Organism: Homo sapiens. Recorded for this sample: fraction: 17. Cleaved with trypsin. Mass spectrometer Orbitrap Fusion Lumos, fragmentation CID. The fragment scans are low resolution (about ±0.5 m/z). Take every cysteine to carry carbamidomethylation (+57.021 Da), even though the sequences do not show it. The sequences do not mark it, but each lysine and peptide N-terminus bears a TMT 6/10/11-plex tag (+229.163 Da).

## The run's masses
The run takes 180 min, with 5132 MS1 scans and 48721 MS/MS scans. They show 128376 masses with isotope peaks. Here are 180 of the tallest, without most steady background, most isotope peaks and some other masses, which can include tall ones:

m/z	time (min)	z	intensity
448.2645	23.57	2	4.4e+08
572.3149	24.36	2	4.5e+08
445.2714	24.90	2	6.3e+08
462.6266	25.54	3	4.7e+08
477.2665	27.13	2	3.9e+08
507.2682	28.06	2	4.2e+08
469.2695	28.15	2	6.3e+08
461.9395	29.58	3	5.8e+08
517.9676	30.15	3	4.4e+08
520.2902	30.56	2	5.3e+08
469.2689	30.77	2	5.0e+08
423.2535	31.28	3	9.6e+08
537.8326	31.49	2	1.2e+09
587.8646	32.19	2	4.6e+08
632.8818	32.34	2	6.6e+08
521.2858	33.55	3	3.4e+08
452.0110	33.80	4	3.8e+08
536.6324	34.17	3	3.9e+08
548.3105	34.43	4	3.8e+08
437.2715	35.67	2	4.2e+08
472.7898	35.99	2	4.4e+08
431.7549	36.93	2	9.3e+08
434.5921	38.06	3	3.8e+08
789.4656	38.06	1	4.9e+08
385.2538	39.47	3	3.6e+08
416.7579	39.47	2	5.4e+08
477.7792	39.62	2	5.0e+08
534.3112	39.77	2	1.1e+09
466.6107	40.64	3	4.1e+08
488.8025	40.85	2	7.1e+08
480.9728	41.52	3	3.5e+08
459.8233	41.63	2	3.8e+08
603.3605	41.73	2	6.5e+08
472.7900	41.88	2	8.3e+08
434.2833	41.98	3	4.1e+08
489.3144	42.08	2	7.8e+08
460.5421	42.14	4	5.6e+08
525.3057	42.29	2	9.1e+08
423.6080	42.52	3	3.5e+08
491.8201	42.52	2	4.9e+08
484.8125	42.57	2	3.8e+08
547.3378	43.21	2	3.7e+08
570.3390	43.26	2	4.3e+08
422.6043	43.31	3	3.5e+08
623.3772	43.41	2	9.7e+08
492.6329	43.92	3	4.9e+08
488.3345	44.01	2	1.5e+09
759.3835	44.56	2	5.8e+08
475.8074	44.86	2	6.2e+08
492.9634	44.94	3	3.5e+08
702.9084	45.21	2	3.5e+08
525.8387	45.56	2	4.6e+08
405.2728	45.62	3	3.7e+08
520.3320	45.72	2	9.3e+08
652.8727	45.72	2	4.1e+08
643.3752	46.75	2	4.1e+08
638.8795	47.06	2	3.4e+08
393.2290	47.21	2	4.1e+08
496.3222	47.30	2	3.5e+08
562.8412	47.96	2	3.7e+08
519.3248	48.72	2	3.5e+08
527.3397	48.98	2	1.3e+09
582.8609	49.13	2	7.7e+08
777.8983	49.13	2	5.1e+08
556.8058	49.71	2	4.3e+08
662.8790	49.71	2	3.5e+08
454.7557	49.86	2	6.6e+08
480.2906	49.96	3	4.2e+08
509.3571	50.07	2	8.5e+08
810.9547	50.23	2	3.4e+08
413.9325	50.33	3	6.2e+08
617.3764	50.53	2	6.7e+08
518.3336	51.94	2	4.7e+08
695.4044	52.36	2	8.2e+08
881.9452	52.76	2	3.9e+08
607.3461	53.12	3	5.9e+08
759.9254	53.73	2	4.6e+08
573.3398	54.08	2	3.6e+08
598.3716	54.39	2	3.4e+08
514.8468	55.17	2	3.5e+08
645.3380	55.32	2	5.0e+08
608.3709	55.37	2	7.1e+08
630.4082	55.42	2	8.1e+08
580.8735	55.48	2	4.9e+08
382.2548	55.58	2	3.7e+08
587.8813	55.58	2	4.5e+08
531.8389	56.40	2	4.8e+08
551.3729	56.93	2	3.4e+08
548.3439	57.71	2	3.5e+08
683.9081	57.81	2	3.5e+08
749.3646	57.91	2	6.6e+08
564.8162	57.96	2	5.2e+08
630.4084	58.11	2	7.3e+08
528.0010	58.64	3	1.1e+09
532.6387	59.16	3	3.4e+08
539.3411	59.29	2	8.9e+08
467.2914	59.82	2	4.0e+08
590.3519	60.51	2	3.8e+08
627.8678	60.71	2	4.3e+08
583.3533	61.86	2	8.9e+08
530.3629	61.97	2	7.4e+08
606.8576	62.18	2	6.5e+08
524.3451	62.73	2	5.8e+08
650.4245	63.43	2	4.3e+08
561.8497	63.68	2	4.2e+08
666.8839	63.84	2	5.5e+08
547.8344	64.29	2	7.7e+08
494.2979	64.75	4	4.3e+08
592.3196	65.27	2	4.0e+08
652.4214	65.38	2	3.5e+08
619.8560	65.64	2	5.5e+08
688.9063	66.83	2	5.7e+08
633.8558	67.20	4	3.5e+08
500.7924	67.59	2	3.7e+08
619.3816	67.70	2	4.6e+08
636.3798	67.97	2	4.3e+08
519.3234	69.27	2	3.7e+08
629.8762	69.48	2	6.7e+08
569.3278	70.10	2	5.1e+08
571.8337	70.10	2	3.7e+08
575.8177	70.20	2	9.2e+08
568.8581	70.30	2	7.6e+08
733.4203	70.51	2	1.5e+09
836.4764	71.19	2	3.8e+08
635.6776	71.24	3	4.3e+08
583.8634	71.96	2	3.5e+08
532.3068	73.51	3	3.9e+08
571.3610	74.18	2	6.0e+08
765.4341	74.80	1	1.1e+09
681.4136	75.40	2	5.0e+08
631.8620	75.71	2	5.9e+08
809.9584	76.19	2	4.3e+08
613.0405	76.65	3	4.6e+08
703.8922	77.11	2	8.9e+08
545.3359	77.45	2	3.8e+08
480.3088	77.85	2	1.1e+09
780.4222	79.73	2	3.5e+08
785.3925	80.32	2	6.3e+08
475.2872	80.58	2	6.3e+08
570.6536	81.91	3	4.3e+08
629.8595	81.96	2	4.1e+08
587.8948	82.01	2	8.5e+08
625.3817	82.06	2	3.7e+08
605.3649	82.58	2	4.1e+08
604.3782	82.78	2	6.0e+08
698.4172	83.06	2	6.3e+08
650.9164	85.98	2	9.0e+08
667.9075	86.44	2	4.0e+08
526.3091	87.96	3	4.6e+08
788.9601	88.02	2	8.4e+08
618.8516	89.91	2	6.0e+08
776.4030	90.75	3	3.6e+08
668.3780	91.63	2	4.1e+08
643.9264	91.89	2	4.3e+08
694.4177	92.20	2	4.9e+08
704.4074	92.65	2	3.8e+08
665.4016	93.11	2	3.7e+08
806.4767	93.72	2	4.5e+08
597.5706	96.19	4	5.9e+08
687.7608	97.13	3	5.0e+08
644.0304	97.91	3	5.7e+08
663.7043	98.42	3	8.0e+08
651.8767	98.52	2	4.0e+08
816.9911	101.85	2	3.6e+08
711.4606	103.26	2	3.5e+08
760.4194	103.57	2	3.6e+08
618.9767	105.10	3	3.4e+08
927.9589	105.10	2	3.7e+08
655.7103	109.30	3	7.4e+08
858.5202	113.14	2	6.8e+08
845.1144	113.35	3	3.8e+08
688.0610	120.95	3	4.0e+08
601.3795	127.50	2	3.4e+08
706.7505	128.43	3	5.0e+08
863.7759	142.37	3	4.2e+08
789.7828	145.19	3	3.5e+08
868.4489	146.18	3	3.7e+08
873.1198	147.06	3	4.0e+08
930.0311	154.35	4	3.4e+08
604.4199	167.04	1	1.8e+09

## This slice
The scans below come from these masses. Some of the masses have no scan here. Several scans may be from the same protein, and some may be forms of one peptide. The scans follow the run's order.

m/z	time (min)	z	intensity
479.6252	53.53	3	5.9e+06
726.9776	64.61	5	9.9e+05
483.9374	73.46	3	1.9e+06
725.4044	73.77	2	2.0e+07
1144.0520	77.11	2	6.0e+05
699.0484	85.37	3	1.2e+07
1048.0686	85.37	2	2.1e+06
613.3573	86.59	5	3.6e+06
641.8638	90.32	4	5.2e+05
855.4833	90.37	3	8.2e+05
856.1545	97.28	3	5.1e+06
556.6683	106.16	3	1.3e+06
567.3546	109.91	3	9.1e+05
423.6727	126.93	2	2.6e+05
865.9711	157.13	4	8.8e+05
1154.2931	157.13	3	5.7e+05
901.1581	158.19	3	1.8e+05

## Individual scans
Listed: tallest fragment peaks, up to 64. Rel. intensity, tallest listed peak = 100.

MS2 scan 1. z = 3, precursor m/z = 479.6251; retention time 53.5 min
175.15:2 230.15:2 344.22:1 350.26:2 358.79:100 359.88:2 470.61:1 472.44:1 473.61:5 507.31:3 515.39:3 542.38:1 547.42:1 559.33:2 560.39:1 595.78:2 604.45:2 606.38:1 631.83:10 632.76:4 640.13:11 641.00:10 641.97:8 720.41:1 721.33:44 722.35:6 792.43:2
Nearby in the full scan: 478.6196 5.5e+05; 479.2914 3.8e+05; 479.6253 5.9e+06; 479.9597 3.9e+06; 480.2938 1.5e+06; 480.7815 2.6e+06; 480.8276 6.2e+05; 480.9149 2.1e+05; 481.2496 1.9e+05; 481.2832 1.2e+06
Shortlist:
1) NYVDALKR (confident)
From: Rho guanine nucleotide exchange factor 10 (ARHGEF10, O15013)
Annotation: {"358.79": "y4 2+", "721.33": "b4", "631.83": "b7 2+", "722.35": "b4 13C", "473.61": "precursor-H2O 3+", "515.39": "y2-NH3", "507.31": "b2", "175.15": "y1", "792.43": "b5"}

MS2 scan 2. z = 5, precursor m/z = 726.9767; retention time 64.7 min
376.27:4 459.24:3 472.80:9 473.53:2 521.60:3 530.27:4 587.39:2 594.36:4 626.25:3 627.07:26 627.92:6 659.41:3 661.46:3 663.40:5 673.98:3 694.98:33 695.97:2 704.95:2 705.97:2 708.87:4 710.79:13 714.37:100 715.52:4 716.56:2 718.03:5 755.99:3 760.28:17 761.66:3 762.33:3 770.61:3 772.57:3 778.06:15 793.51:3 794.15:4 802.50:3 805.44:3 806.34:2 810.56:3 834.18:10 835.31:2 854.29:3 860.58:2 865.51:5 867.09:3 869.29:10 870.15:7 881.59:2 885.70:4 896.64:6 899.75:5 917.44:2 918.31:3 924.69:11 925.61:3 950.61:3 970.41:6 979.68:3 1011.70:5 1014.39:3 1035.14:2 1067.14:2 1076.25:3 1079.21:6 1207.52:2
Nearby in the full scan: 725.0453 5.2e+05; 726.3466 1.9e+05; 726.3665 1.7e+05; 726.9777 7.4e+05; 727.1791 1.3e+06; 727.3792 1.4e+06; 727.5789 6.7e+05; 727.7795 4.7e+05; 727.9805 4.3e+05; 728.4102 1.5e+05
Shortlist:
1) VEEKPPNPMEGMTEEQKEHEAM[Oxidation]K (confident)
From: Chaperone Ric-8A (RIC8A, Q9NPQ8)
Annotation: {"627.07": "b7 2+", "924.69": "b18 3+", "834.18": "b11 2+", "472.80": "b4 2+", "1011.70": "y13 2+", "594.36": "y3", "376.27": "y1", "917.44": "y11 2+", "587.39": "b3", "860.58": "y5"}

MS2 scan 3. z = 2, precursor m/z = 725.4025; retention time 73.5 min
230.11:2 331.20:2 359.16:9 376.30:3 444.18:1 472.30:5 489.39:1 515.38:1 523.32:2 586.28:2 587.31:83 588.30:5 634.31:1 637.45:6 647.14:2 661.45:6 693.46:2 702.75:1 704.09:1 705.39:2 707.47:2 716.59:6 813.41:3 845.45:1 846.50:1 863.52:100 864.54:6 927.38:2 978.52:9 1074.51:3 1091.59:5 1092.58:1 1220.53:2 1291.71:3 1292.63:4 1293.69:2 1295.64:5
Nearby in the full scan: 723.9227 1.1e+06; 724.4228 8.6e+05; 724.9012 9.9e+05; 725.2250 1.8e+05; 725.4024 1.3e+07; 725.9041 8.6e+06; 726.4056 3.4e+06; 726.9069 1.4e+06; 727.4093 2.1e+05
Shortlist:
1) EIDPENFK (confident)
From: Small subunit processome component 20 homolog (UTP20, O75691)
Annotation: {"863.52": "y5", "587.31": "b3", "978.52": "y6", "359.16": "b1", "637.45": "y3", "864.54": "y5 13C", "716.59": "precursor-H2O 2+", "472.30": "b2", "1091.59": "y7", "588.30": "b3 13C", "813.41": "b5", "376.30": "y1", "1074.51": "b7", "523.32": "y2", "331.20": "a1", "845.45": "y5-H2O", "1092.58": "y7 13C"}

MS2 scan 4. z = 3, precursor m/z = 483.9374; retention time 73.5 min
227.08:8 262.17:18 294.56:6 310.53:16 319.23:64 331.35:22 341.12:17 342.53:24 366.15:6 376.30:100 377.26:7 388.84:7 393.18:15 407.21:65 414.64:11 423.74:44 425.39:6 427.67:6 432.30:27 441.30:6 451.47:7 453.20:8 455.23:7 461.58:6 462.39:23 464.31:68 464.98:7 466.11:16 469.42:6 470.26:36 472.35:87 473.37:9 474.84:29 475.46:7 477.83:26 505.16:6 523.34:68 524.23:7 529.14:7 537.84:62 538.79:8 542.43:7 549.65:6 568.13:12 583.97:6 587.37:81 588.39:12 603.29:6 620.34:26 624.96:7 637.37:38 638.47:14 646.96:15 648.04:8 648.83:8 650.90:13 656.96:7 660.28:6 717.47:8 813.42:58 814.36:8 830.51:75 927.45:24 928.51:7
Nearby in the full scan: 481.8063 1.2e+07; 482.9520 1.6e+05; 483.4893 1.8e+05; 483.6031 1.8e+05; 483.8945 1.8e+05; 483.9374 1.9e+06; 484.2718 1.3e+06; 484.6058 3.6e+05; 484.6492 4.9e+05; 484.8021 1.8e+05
The same neutral mass as scan 3, at another charge and at about the same time. Recurring here: scan 3's b2, b3, b5, y1, y2 and y3.
Shortlist:
1) EIDPENFK (confident)
From: Small subunit processome component 20 homolog (UTP20, O75691)
Annotation: {"376.30": "y1", "472.35": "b2", "587.37": "b3", "523.34": "y2", "464.31": "b6 2+", "407.21": "b5 2+", "319.23": "y3 2+", "537.84": "b7 2+", "813.42": "b5", "637.37": "y3", "432.30": "y5 2+", "620.34": "y3-NH3", "927.45": "b6", "262.17": "y2 2+", "638.47": "y3 13C", "588.39": "b3 13C", "473.37": "b2 13C", "814.36": "b5 13C", "377.26": "y1 13C", "928.51": "b6 13C", "524.23": "y2 13C"}

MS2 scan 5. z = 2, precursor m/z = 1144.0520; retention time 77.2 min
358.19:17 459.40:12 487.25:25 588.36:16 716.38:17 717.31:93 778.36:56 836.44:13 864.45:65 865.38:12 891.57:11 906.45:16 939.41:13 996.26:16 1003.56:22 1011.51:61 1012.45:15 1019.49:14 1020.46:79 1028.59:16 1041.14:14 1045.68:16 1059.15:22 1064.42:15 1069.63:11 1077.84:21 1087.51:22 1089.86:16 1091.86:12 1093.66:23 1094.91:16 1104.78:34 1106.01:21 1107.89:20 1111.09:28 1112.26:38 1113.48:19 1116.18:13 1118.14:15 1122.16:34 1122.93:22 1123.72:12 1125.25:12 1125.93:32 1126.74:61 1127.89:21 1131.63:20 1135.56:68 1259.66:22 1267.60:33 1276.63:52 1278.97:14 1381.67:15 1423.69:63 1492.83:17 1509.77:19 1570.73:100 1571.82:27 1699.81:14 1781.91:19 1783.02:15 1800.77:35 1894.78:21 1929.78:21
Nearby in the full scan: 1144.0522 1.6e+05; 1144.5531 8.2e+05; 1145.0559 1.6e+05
Shortlist:
1) QETEFFQQNQTGNIMSR (confident)
From: Antigen peptide transporter 1 (TAP1, Q03518)
Annotation: {"1570.73": "y13", "717.31": "b4", "1020.46": "y9", "864.45": "b5", "1423.69": "y12", "1011.51": "b6", "778.36": "y7", "1276.63": "y11", "1800.77": "y15", "1267.60": "b8", "1571.82": "y13 13C", "487.25": "b2", "1259.66": "y11-NH3", "1894.78": "b14", "1929.78": "y16", "1781.91": "b13", "1509.77": "b10", "358.19": "b1", "906.45": "y8", "588.36": "b3", "1381.67": "b9", "1012.45": "b6 13C", "1783.02": "b13 13C", "1699.81": "y14", "836.44": "a5", "865.38": "b5 13C", "459.40": "a2"}

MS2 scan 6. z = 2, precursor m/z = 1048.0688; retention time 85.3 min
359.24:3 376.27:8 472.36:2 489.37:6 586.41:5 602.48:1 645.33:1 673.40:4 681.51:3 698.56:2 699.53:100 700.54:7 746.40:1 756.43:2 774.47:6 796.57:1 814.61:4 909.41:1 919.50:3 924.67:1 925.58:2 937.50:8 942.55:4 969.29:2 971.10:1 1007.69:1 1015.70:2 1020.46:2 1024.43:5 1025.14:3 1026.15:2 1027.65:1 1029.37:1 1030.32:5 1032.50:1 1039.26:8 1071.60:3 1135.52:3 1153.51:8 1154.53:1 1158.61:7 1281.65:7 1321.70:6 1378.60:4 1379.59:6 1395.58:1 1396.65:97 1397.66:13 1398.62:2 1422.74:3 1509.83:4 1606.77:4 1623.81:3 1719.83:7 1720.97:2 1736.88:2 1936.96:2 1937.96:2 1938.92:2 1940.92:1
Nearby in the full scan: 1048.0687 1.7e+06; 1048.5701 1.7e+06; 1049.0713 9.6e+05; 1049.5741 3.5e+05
Shortlist:
1) ELNSTYSEQDPLLK (confident)
From: Small subunit processome component 20 homolog (UTP20, O75691)
Annotation: {"699.53": "y4", "1396.65": "b10", "1397.66": "b10 13C", "376.27": "y1", "937.50": "b6", "1153.51": "b8", "1039.26": "precursor-H2O 2+", "1719.83": "b13", "1158.61": "y8", "1281.65": "b9", "700.54": "y4 13C", "1379.59": "b10-NH3", "1321.70": "y9", "774.47": "b5", "489.37": "y2", "1024.43": "b7", "586.41": "b3", "1606.77": "b12", "1378.60": "b10-H2O", "814.61": "y5", "673.40": "b4", "942.55": "y6", "1509.83": "y11", "1623.81": "y12", "919.50": "b6-H2O", "1422.74": "y10", "1071.60": "y7", "681.51": "y4-H2O", "1135.52": "b8-H2O", "925.58": "y6-NH3", "1736.88": "y13", "756.43": "b5-H2O", "1720.97": "b13 13C", "602.48": "y3", "1154.53": "b8 13C"}

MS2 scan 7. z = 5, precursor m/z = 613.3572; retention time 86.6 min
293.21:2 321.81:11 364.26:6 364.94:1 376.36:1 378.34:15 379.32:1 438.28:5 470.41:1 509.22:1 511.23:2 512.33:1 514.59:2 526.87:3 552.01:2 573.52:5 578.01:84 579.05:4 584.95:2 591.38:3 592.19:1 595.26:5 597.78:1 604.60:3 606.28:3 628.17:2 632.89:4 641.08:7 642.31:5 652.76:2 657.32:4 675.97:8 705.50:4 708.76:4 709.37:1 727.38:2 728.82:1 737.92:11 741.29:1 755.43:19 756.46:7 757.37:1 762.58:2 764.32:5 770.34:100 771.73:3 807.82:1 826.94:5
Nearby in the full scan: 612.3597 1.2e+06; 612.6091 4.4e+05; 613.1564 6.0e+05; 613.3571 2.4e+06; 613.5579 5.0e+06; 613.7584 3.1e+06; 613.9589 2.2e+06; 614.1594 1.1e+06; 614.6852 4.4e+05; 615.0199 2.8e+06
Shortlist:
1) AHFGLPSVEKEEVEGRPPIGVK (confident)
From: AP-1 complex subunit mu-2 (AP1M2, Q9Y6Q5)
Annotation: {"770.34": "y12 2+ or y17 3+", "755.43": "b5", "378.34": "b5 2+", "321.81": "b4 2+", "737.92": "y16 3+", "675.97": "y14 3+", "756.46": "b5 13C", "641.08": "y10 2+", "438.28": "b2", "705.50": "y11 2+", "591.38": "y9 2+", "526.87": "y8 2+"}

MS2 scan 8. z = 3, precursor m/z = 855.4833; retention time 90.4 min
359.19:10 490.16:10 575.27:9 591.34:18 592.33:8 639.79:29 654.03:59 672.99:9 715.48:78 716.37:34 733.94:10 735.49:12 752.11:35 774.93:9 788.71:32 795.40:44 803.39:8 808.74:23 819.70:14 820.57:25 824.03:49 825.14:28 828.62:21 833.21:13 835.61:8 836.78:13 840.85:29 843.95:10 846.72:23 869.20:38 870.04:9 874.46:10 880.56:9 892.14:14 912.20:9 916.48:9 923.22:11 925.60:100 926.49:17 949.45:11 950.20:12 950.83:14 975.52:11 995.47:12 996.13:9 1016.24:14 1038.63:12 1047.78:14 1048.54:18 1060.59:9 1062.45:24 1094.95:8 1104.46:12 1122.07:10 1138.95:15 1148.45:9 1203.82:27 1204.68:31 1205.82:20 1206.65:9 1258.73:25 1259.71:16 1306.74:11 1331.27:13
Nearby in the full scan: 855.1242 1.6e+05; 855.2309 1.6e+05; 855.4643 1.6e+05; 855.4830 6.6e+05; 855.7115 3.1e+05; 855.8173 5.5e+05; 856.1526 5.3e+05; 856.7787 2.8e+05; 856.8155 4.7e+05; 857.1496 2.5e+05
Shortlist:
1) ESECITKPVSFLPQNK (confident)
From: Small subunit processome component 20 homolog (UTP20, O75691)
Annotation: {"925.60": "b12 2+", "715.48": "y4", "654.03": "b7 2+", "795.40": "b10 2+", "869.20": "b11 2+", "752.11": "b9 2+", "716.37": "y4 13C", "1258.73": "y9", "1062.45": "y7", "808.74": "y10 2+", "828.62": "y5", "1259.71": "y9 13C", "995.47": "y13 2+", "735.49": "b4", "1306.74": "b7", "975.52": "y6", "949.45": "b6", "490.16": "y2", "359.19": "b1", "575.27": "b3", "1060.59": "y14 2+"}

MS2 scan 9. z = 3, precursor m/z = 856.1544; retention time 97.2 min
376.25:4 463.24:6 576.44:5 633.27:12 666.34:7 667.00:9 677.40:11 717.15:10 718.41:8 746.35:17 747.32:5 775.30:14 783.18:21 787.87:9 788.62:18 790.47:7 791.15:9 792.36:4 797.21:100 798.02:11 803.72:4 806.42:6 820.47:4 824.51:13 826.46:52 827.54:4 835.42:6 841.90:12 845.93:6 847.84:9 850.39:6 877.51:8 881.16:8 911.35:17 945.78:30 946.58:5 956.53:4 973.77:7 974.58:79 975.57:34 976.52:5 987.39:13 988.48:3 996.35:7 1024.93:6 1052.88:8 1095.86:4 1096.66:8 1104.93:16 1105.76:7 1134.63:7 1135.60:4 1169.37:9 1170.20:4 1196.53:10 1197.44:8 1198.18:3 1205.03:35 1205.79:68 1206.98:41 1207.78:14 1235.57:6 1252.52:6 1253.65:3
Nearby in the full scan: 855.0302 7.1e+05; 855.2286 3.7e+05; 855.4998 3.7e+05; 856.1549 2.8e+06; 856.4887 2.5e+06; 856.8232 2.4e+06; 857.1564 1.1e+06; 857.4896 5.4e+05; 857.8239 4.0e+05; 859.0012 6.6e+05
Shortlist:
1) ECNIIQFTKPAETLSK (confident)
From: Small subunit processome component 20 homolog (UTP20, O75691)
Annotation: {"797.21": "b9 2+", "974.58": "y7", "975.57": "y7 13C", "945.78": "b12 2+", "911.35": "y12 2+", "746.35": "b4", "1104.93": "y15 2+", "633.27": "b3", "677.40": "y4", "717.15": "y9 2+", "787.87": "b9-H2O 2+", "881.16": "b11 2+", "877.51": "y6", "1134.63": "b7", "666.34": "y8 2+", "790.47": "y10 2+", "806.42": "y5", "463.24": "y2", "1235.57": "b8", "747.32": "b4 13C", "576.44": "y3", "1135.60": "b7 13C", "956.53": "y7-H2O", "376.25": "y1"}

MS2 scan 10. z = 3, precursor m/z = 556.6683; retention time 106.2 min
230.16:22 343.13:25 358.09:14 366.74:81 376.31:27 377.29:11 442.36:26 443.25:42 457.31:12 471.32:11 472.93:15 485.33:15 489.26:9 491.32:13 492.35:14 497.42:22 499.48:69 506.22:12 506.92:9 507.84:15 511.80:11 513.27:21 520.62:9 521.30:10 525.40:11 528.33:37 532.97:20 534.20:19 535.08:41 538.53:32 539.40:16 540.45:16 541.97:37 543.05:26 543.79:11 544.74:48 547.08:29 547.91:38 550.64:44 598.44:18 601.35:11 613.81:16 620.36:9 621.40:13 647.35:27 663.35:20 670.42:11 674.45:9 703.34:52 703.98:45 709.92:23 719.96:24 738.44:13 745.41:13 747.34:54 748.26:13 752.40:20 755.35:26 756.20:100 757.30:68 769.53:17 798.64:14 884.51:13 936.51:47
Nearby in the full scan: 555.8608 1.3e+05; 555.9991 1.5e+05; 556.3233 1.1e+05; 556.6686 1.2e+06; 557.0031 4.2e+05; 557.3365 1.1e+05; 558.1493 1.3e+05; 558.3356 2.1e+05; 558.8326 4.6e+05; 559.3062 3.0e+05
Shortlist:
1) LVTMFDKLSR (confident)
From: Chaperone Ric-8A (RIC8A, Q9NPQ8)
Annotation: {"366.74": "y4 2+", "747.34": "b9 2+", "936.51": "b6", "703.98": "b8 2+", "550.64": "precursor-H2O 3+", "647.35": "b7 2+", "442.36": "b2", "343.13": "b1", "663.35": "y9 2+", "613.81": "y8 2+", "525.40": "b3-H2O", "674.45": "b4"}

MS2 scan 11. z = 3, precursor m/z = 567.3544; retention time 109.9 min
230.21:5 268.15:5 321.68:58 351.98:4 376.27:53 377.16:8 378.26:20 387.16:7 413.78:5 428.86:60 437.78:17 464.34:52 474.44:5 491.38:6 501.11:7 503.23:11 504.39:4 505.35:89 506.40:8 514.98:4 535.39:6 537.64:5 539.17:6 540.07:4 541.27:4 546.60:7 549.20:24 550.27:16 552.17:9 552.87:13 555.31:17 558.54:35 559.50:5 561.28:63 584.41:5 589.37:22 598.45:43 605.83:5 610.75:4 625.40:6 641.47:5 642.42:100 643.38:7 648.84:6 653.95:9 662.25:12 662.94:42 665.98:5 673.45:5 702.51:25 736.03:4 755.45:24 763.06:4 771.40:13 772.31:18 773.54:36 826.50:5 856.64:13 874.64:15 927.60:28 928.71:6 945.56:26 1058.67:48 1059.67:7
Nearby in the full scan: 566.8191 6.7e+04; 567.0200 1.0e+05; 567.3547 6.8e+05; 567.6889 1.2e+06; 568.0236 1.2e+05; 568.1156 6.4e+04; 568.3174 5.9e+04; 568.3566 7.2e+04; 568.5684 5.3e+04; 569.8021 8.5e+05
Shortlist:
1) FIVLATALHEK (confident)
From: Rho guanine nucleotide exchange factor 10 (ARHGEF10, O15013)
Annotation: {"642.42": "y3", "505.35": "y2", "428.86": "b6-H2O 2+", "321.68": "y3 2+", "376.27": "y1", "464.34": "y6 2+", "1058.67": "b8", "598.45": "b9 2+", "773.54": "b5", "927.60": "y6", "945.56": "b7", "702.51": "b4", "755.45": "y4", "589.37": "b3", "378.26": "y4 2+ or b5-H2O 2+", "437.78": "b6 2+", "874.64": "b6", "856.64": "b6-H2O", "506.40": "y2 13C", "643.38": "y3 13C", "1059.67": "b8 13C", "625.40": "y3-NH3", "928.71": "y6 13C", "413.78": "y5 2+", "826.50": "y5", "605.83": "y9 2+"}

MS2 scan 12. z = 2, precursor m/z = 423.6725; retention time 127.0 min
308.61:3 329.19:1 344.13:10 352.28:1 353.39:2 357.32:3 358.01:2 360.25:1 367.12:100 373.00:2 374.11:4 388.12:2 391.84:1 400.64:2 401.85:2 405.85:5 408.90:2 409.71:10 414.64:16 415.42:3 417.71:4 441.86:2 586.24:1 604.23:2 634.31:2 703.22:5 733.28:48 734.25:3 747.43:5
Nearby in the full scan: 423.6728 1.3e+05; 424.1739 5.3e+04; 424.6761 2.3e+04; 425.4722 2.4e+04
Shortlist: none found

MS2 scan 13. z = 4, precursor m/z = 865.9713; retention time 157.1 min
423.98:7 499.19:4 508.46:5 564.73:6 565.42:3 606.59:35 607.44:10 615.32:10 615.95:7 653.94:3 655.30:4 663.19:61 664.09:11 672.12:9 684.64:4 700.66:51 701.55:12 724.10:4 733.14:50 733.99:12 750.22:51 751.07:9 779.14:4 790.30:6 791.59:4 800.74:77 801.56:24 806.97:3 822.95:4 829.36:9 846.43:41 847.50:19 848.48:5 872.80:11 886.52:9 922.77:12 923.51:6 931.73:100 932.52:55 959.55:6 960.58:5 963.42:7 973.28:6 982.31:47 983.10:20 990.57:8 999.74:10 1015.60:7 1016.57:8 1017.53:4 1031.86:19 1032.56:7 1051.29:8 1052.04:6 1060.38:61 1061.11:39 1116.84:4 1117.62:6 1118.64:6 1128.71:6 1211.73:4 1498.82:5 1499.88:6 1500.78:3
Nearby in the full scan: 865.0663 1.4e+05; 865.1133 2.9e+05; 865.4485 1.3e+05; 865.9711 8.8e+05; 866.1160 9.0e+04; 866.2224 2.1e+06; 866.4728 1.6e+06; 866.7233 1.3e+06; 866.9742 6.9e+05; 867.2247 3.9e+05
Shortlist:
1) LLTDTLELTLGVTPEGNPPPTLLPSQETER (fairly confident)
From: Chaperone Ric-8A (RIC8A, Q9NPQ8)
Annotation: {"931.73": "y17 2+", "800.74": "b13 2+", "1060.38": "y20 2+", "750.22": "b12 2+", "700.66": "b11 2+", "733.14": "y13 2+", "982.31": "y18 2+", "846.43": "y7", "847.50": "y7 13C", "1031.86": "y19 2+", "922.77": "y17-H2O 2+ or y17-NH3 2+", "615.32": "b9 2+", "672.12": "b10 2+ or b4", "886.52": "b6", "829.36": "y7-NH3", "1015.60": "b7", "1128.71": "b8", "959.55": "y8", "1499.88": "b12 13C", "1498.82": "b12", "1211.73": "b9-H2O", "1116.84": "y21 2+"}

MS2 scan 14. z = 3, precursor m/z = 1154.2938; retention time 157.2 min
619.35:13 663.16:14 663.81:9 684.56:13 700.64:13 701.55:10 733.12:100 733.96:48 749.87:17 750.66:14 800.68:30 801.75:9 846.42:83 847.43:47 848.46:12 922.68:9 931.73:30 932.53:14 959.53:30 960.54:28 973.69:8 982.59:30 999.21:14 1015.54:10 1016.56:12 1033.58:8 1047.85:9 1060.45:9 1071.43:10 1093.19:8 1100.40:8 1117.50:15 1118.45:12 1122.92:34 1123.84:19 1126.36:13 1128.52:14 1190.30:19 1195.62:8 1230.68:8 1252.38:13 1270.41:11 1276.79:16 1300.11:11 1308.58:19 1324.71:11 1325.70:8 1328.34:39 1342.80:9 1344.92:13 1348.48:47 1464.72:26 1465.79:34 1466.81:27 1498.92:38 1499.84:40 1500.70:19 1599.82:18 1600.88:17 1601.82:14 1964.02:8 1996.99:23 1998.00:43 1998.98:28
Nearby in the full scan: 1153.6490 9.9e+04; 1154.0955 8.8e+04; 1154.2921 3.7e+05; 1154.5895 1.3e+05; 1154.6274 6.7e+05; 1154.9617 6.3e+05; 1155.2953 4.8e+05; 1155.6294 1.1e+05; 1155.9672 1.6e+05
The same neutral mass as scan 13, at another charge and at about the same time. Shared peaks include that scan's b11 2+, b12, b13 2+, y7, y8, y13 2+, y17 2+ and y20 2+.
Shortlist:
1) LLTDTLELTLGVTPEGNPPPTLLPSQETER (fairly confident)
From: Chaperone Ric-8A (RIC8A, Q9NPQ8)
Annotation: {"733.12": "y13 2+", "846.42": "y7", "847.43": "y7 13C", "1499.84": "b12 13C", "1498.92": "b12", "800.68": "b13 2+", "959.53": "y8", "931.73": "y17 2+", "1464.72": "y13", "1996.99": "b17", "1308.58": "b23 2+", "1599.82": "b13", "1600.88": "b13 13C", "1128.52": "b8", "999.21": "b17 2+", "700.64": "b11 2+", "1344.92": "y25 2+", "684.56": "y12 2+", "1270.41": "y11", "1324.71": "b10-H2O", "1015.54": "b7", "1342.80": "b10", "922.68": "y17-H2O 2+", "1047.85": "b18 2+", "1060.45": "y20 2+", "1325.70": "b10-H2O 13C", "1195.62": "b21 2+"}

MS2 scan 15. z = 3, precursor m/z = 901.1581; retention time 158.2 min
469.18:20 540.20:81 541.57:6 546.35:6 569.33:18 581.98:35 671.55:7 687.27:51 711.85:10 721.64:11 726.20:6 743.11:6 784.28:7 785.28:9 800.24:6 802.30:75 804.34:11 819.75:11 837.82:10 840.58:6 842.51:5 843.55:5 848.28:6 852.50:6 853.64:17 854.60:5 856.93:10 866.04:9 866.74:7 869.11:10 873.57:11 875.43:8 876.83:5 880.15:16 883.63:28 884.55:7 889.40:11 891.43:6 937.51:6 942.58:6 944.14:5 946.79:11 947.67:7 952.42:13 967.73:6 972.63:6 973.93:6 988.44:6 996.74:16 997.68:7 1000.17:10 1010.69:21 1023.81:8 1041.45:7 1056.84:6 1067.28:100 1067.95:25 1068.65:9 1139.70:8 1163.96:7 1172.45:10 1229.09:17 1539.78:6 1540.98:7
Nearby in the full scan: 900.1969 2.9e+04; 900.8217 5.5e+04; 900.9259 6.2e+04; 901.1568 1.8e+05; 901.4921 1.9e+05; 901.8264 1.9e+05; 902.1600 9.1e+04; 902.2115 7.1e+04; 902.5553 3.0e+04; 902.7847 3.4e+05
Shortlist:
1) QPHQEELAPTVM[Oxidation]VWQIPLLNI (fairly confident)
From: Rho guanine nucleotide exchange factor 10 (ARHGEF10, O15013)
Annotation: {"1067.28": "b16 2+", "581.98": "b8 2+", "1010.69": "b15 2+", "569.33": "y5", "1229.09": "b19 2+", "853.64": "b13 2+", "996.74": "y8", "804.34": "b12 2+", "721.64": "b11-H2O 2+", "946.79": "b14 2+", "1172.45": "b18 2+ or y20 2+", "997.68": "y8 13C", "1540.98": "y13 13C", "1539.78": "y13", "546.35": "b7 2+", "937.51": "b14-H2O 2+"}

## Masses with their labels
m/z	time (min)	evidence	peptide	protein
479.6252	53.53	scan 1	NYVDALKR	ARHGEF10
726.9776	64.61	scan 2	VEEKPPNPMEGMTEEQKEHEAM[Oxidation]K	RIC8A
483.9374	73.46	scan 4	EIDPENFK	UTP20
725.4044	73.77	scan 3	EIDPENFK	UTP20
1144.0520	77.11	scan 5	QETEFFQQNQTGNIMSR	TAP1
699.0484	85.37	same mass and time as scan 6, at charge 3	ELNSTYSEQDPLLK	UTP20
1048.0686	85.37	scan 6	ELNSTYSEQDPLLK	UTP20
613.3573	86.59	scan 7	AHFGLPSVEKEEVEGRPPIGVK	AP1M2
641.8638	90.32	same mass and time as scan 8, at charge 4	ESECITKPVSFLPQNK	UTP20
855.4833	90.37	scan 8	ESECITKPVSFLPQNK	UTP20
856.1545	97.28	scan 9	ECNIIQFTKPAETLSK	UTP20
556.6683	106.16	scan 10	LVTMFDKLSR	RIC8A
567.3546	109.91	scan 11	FIVLATALHEK	ARHGEF10
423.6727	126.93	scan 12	unassigned	-
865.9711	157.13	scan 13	LLTDTLELTLGVTPEGNPPPTLLPSQETER	RIC8A
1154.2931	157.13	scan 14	LLTDTLELTLGVTPEGNPPPTLLPSQETER	RIC8A
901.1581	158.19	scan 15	QPHQEELAPTVM[Oxidation]VWQIPLLNI	ARHGEF10

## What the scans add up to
- Scans 1, 11 and 15: 3 peptides of Rho guanine nucleotide exchange factor 10 (ARHGEF10, O15013). These scans cover residues 435-442, 1214-1224 and 1349-1369 of its 1369 residues.
- Scans 2, 10, 13 and 14: 3 peptides of Chaperone Ric-8A (RIC8A, Q9NPQ8). These scans cover residues 191-220 and 460-492 of its 531 residues.
- Scans 3, 4, 6, 8 and 9: 4 peptides of Small subunit processome component 20 homolog (UTP20, O75691). These scans cover residues 1754-1769, 2413-2420, 2448-2463 and 2677-2690 of its 2785 residues.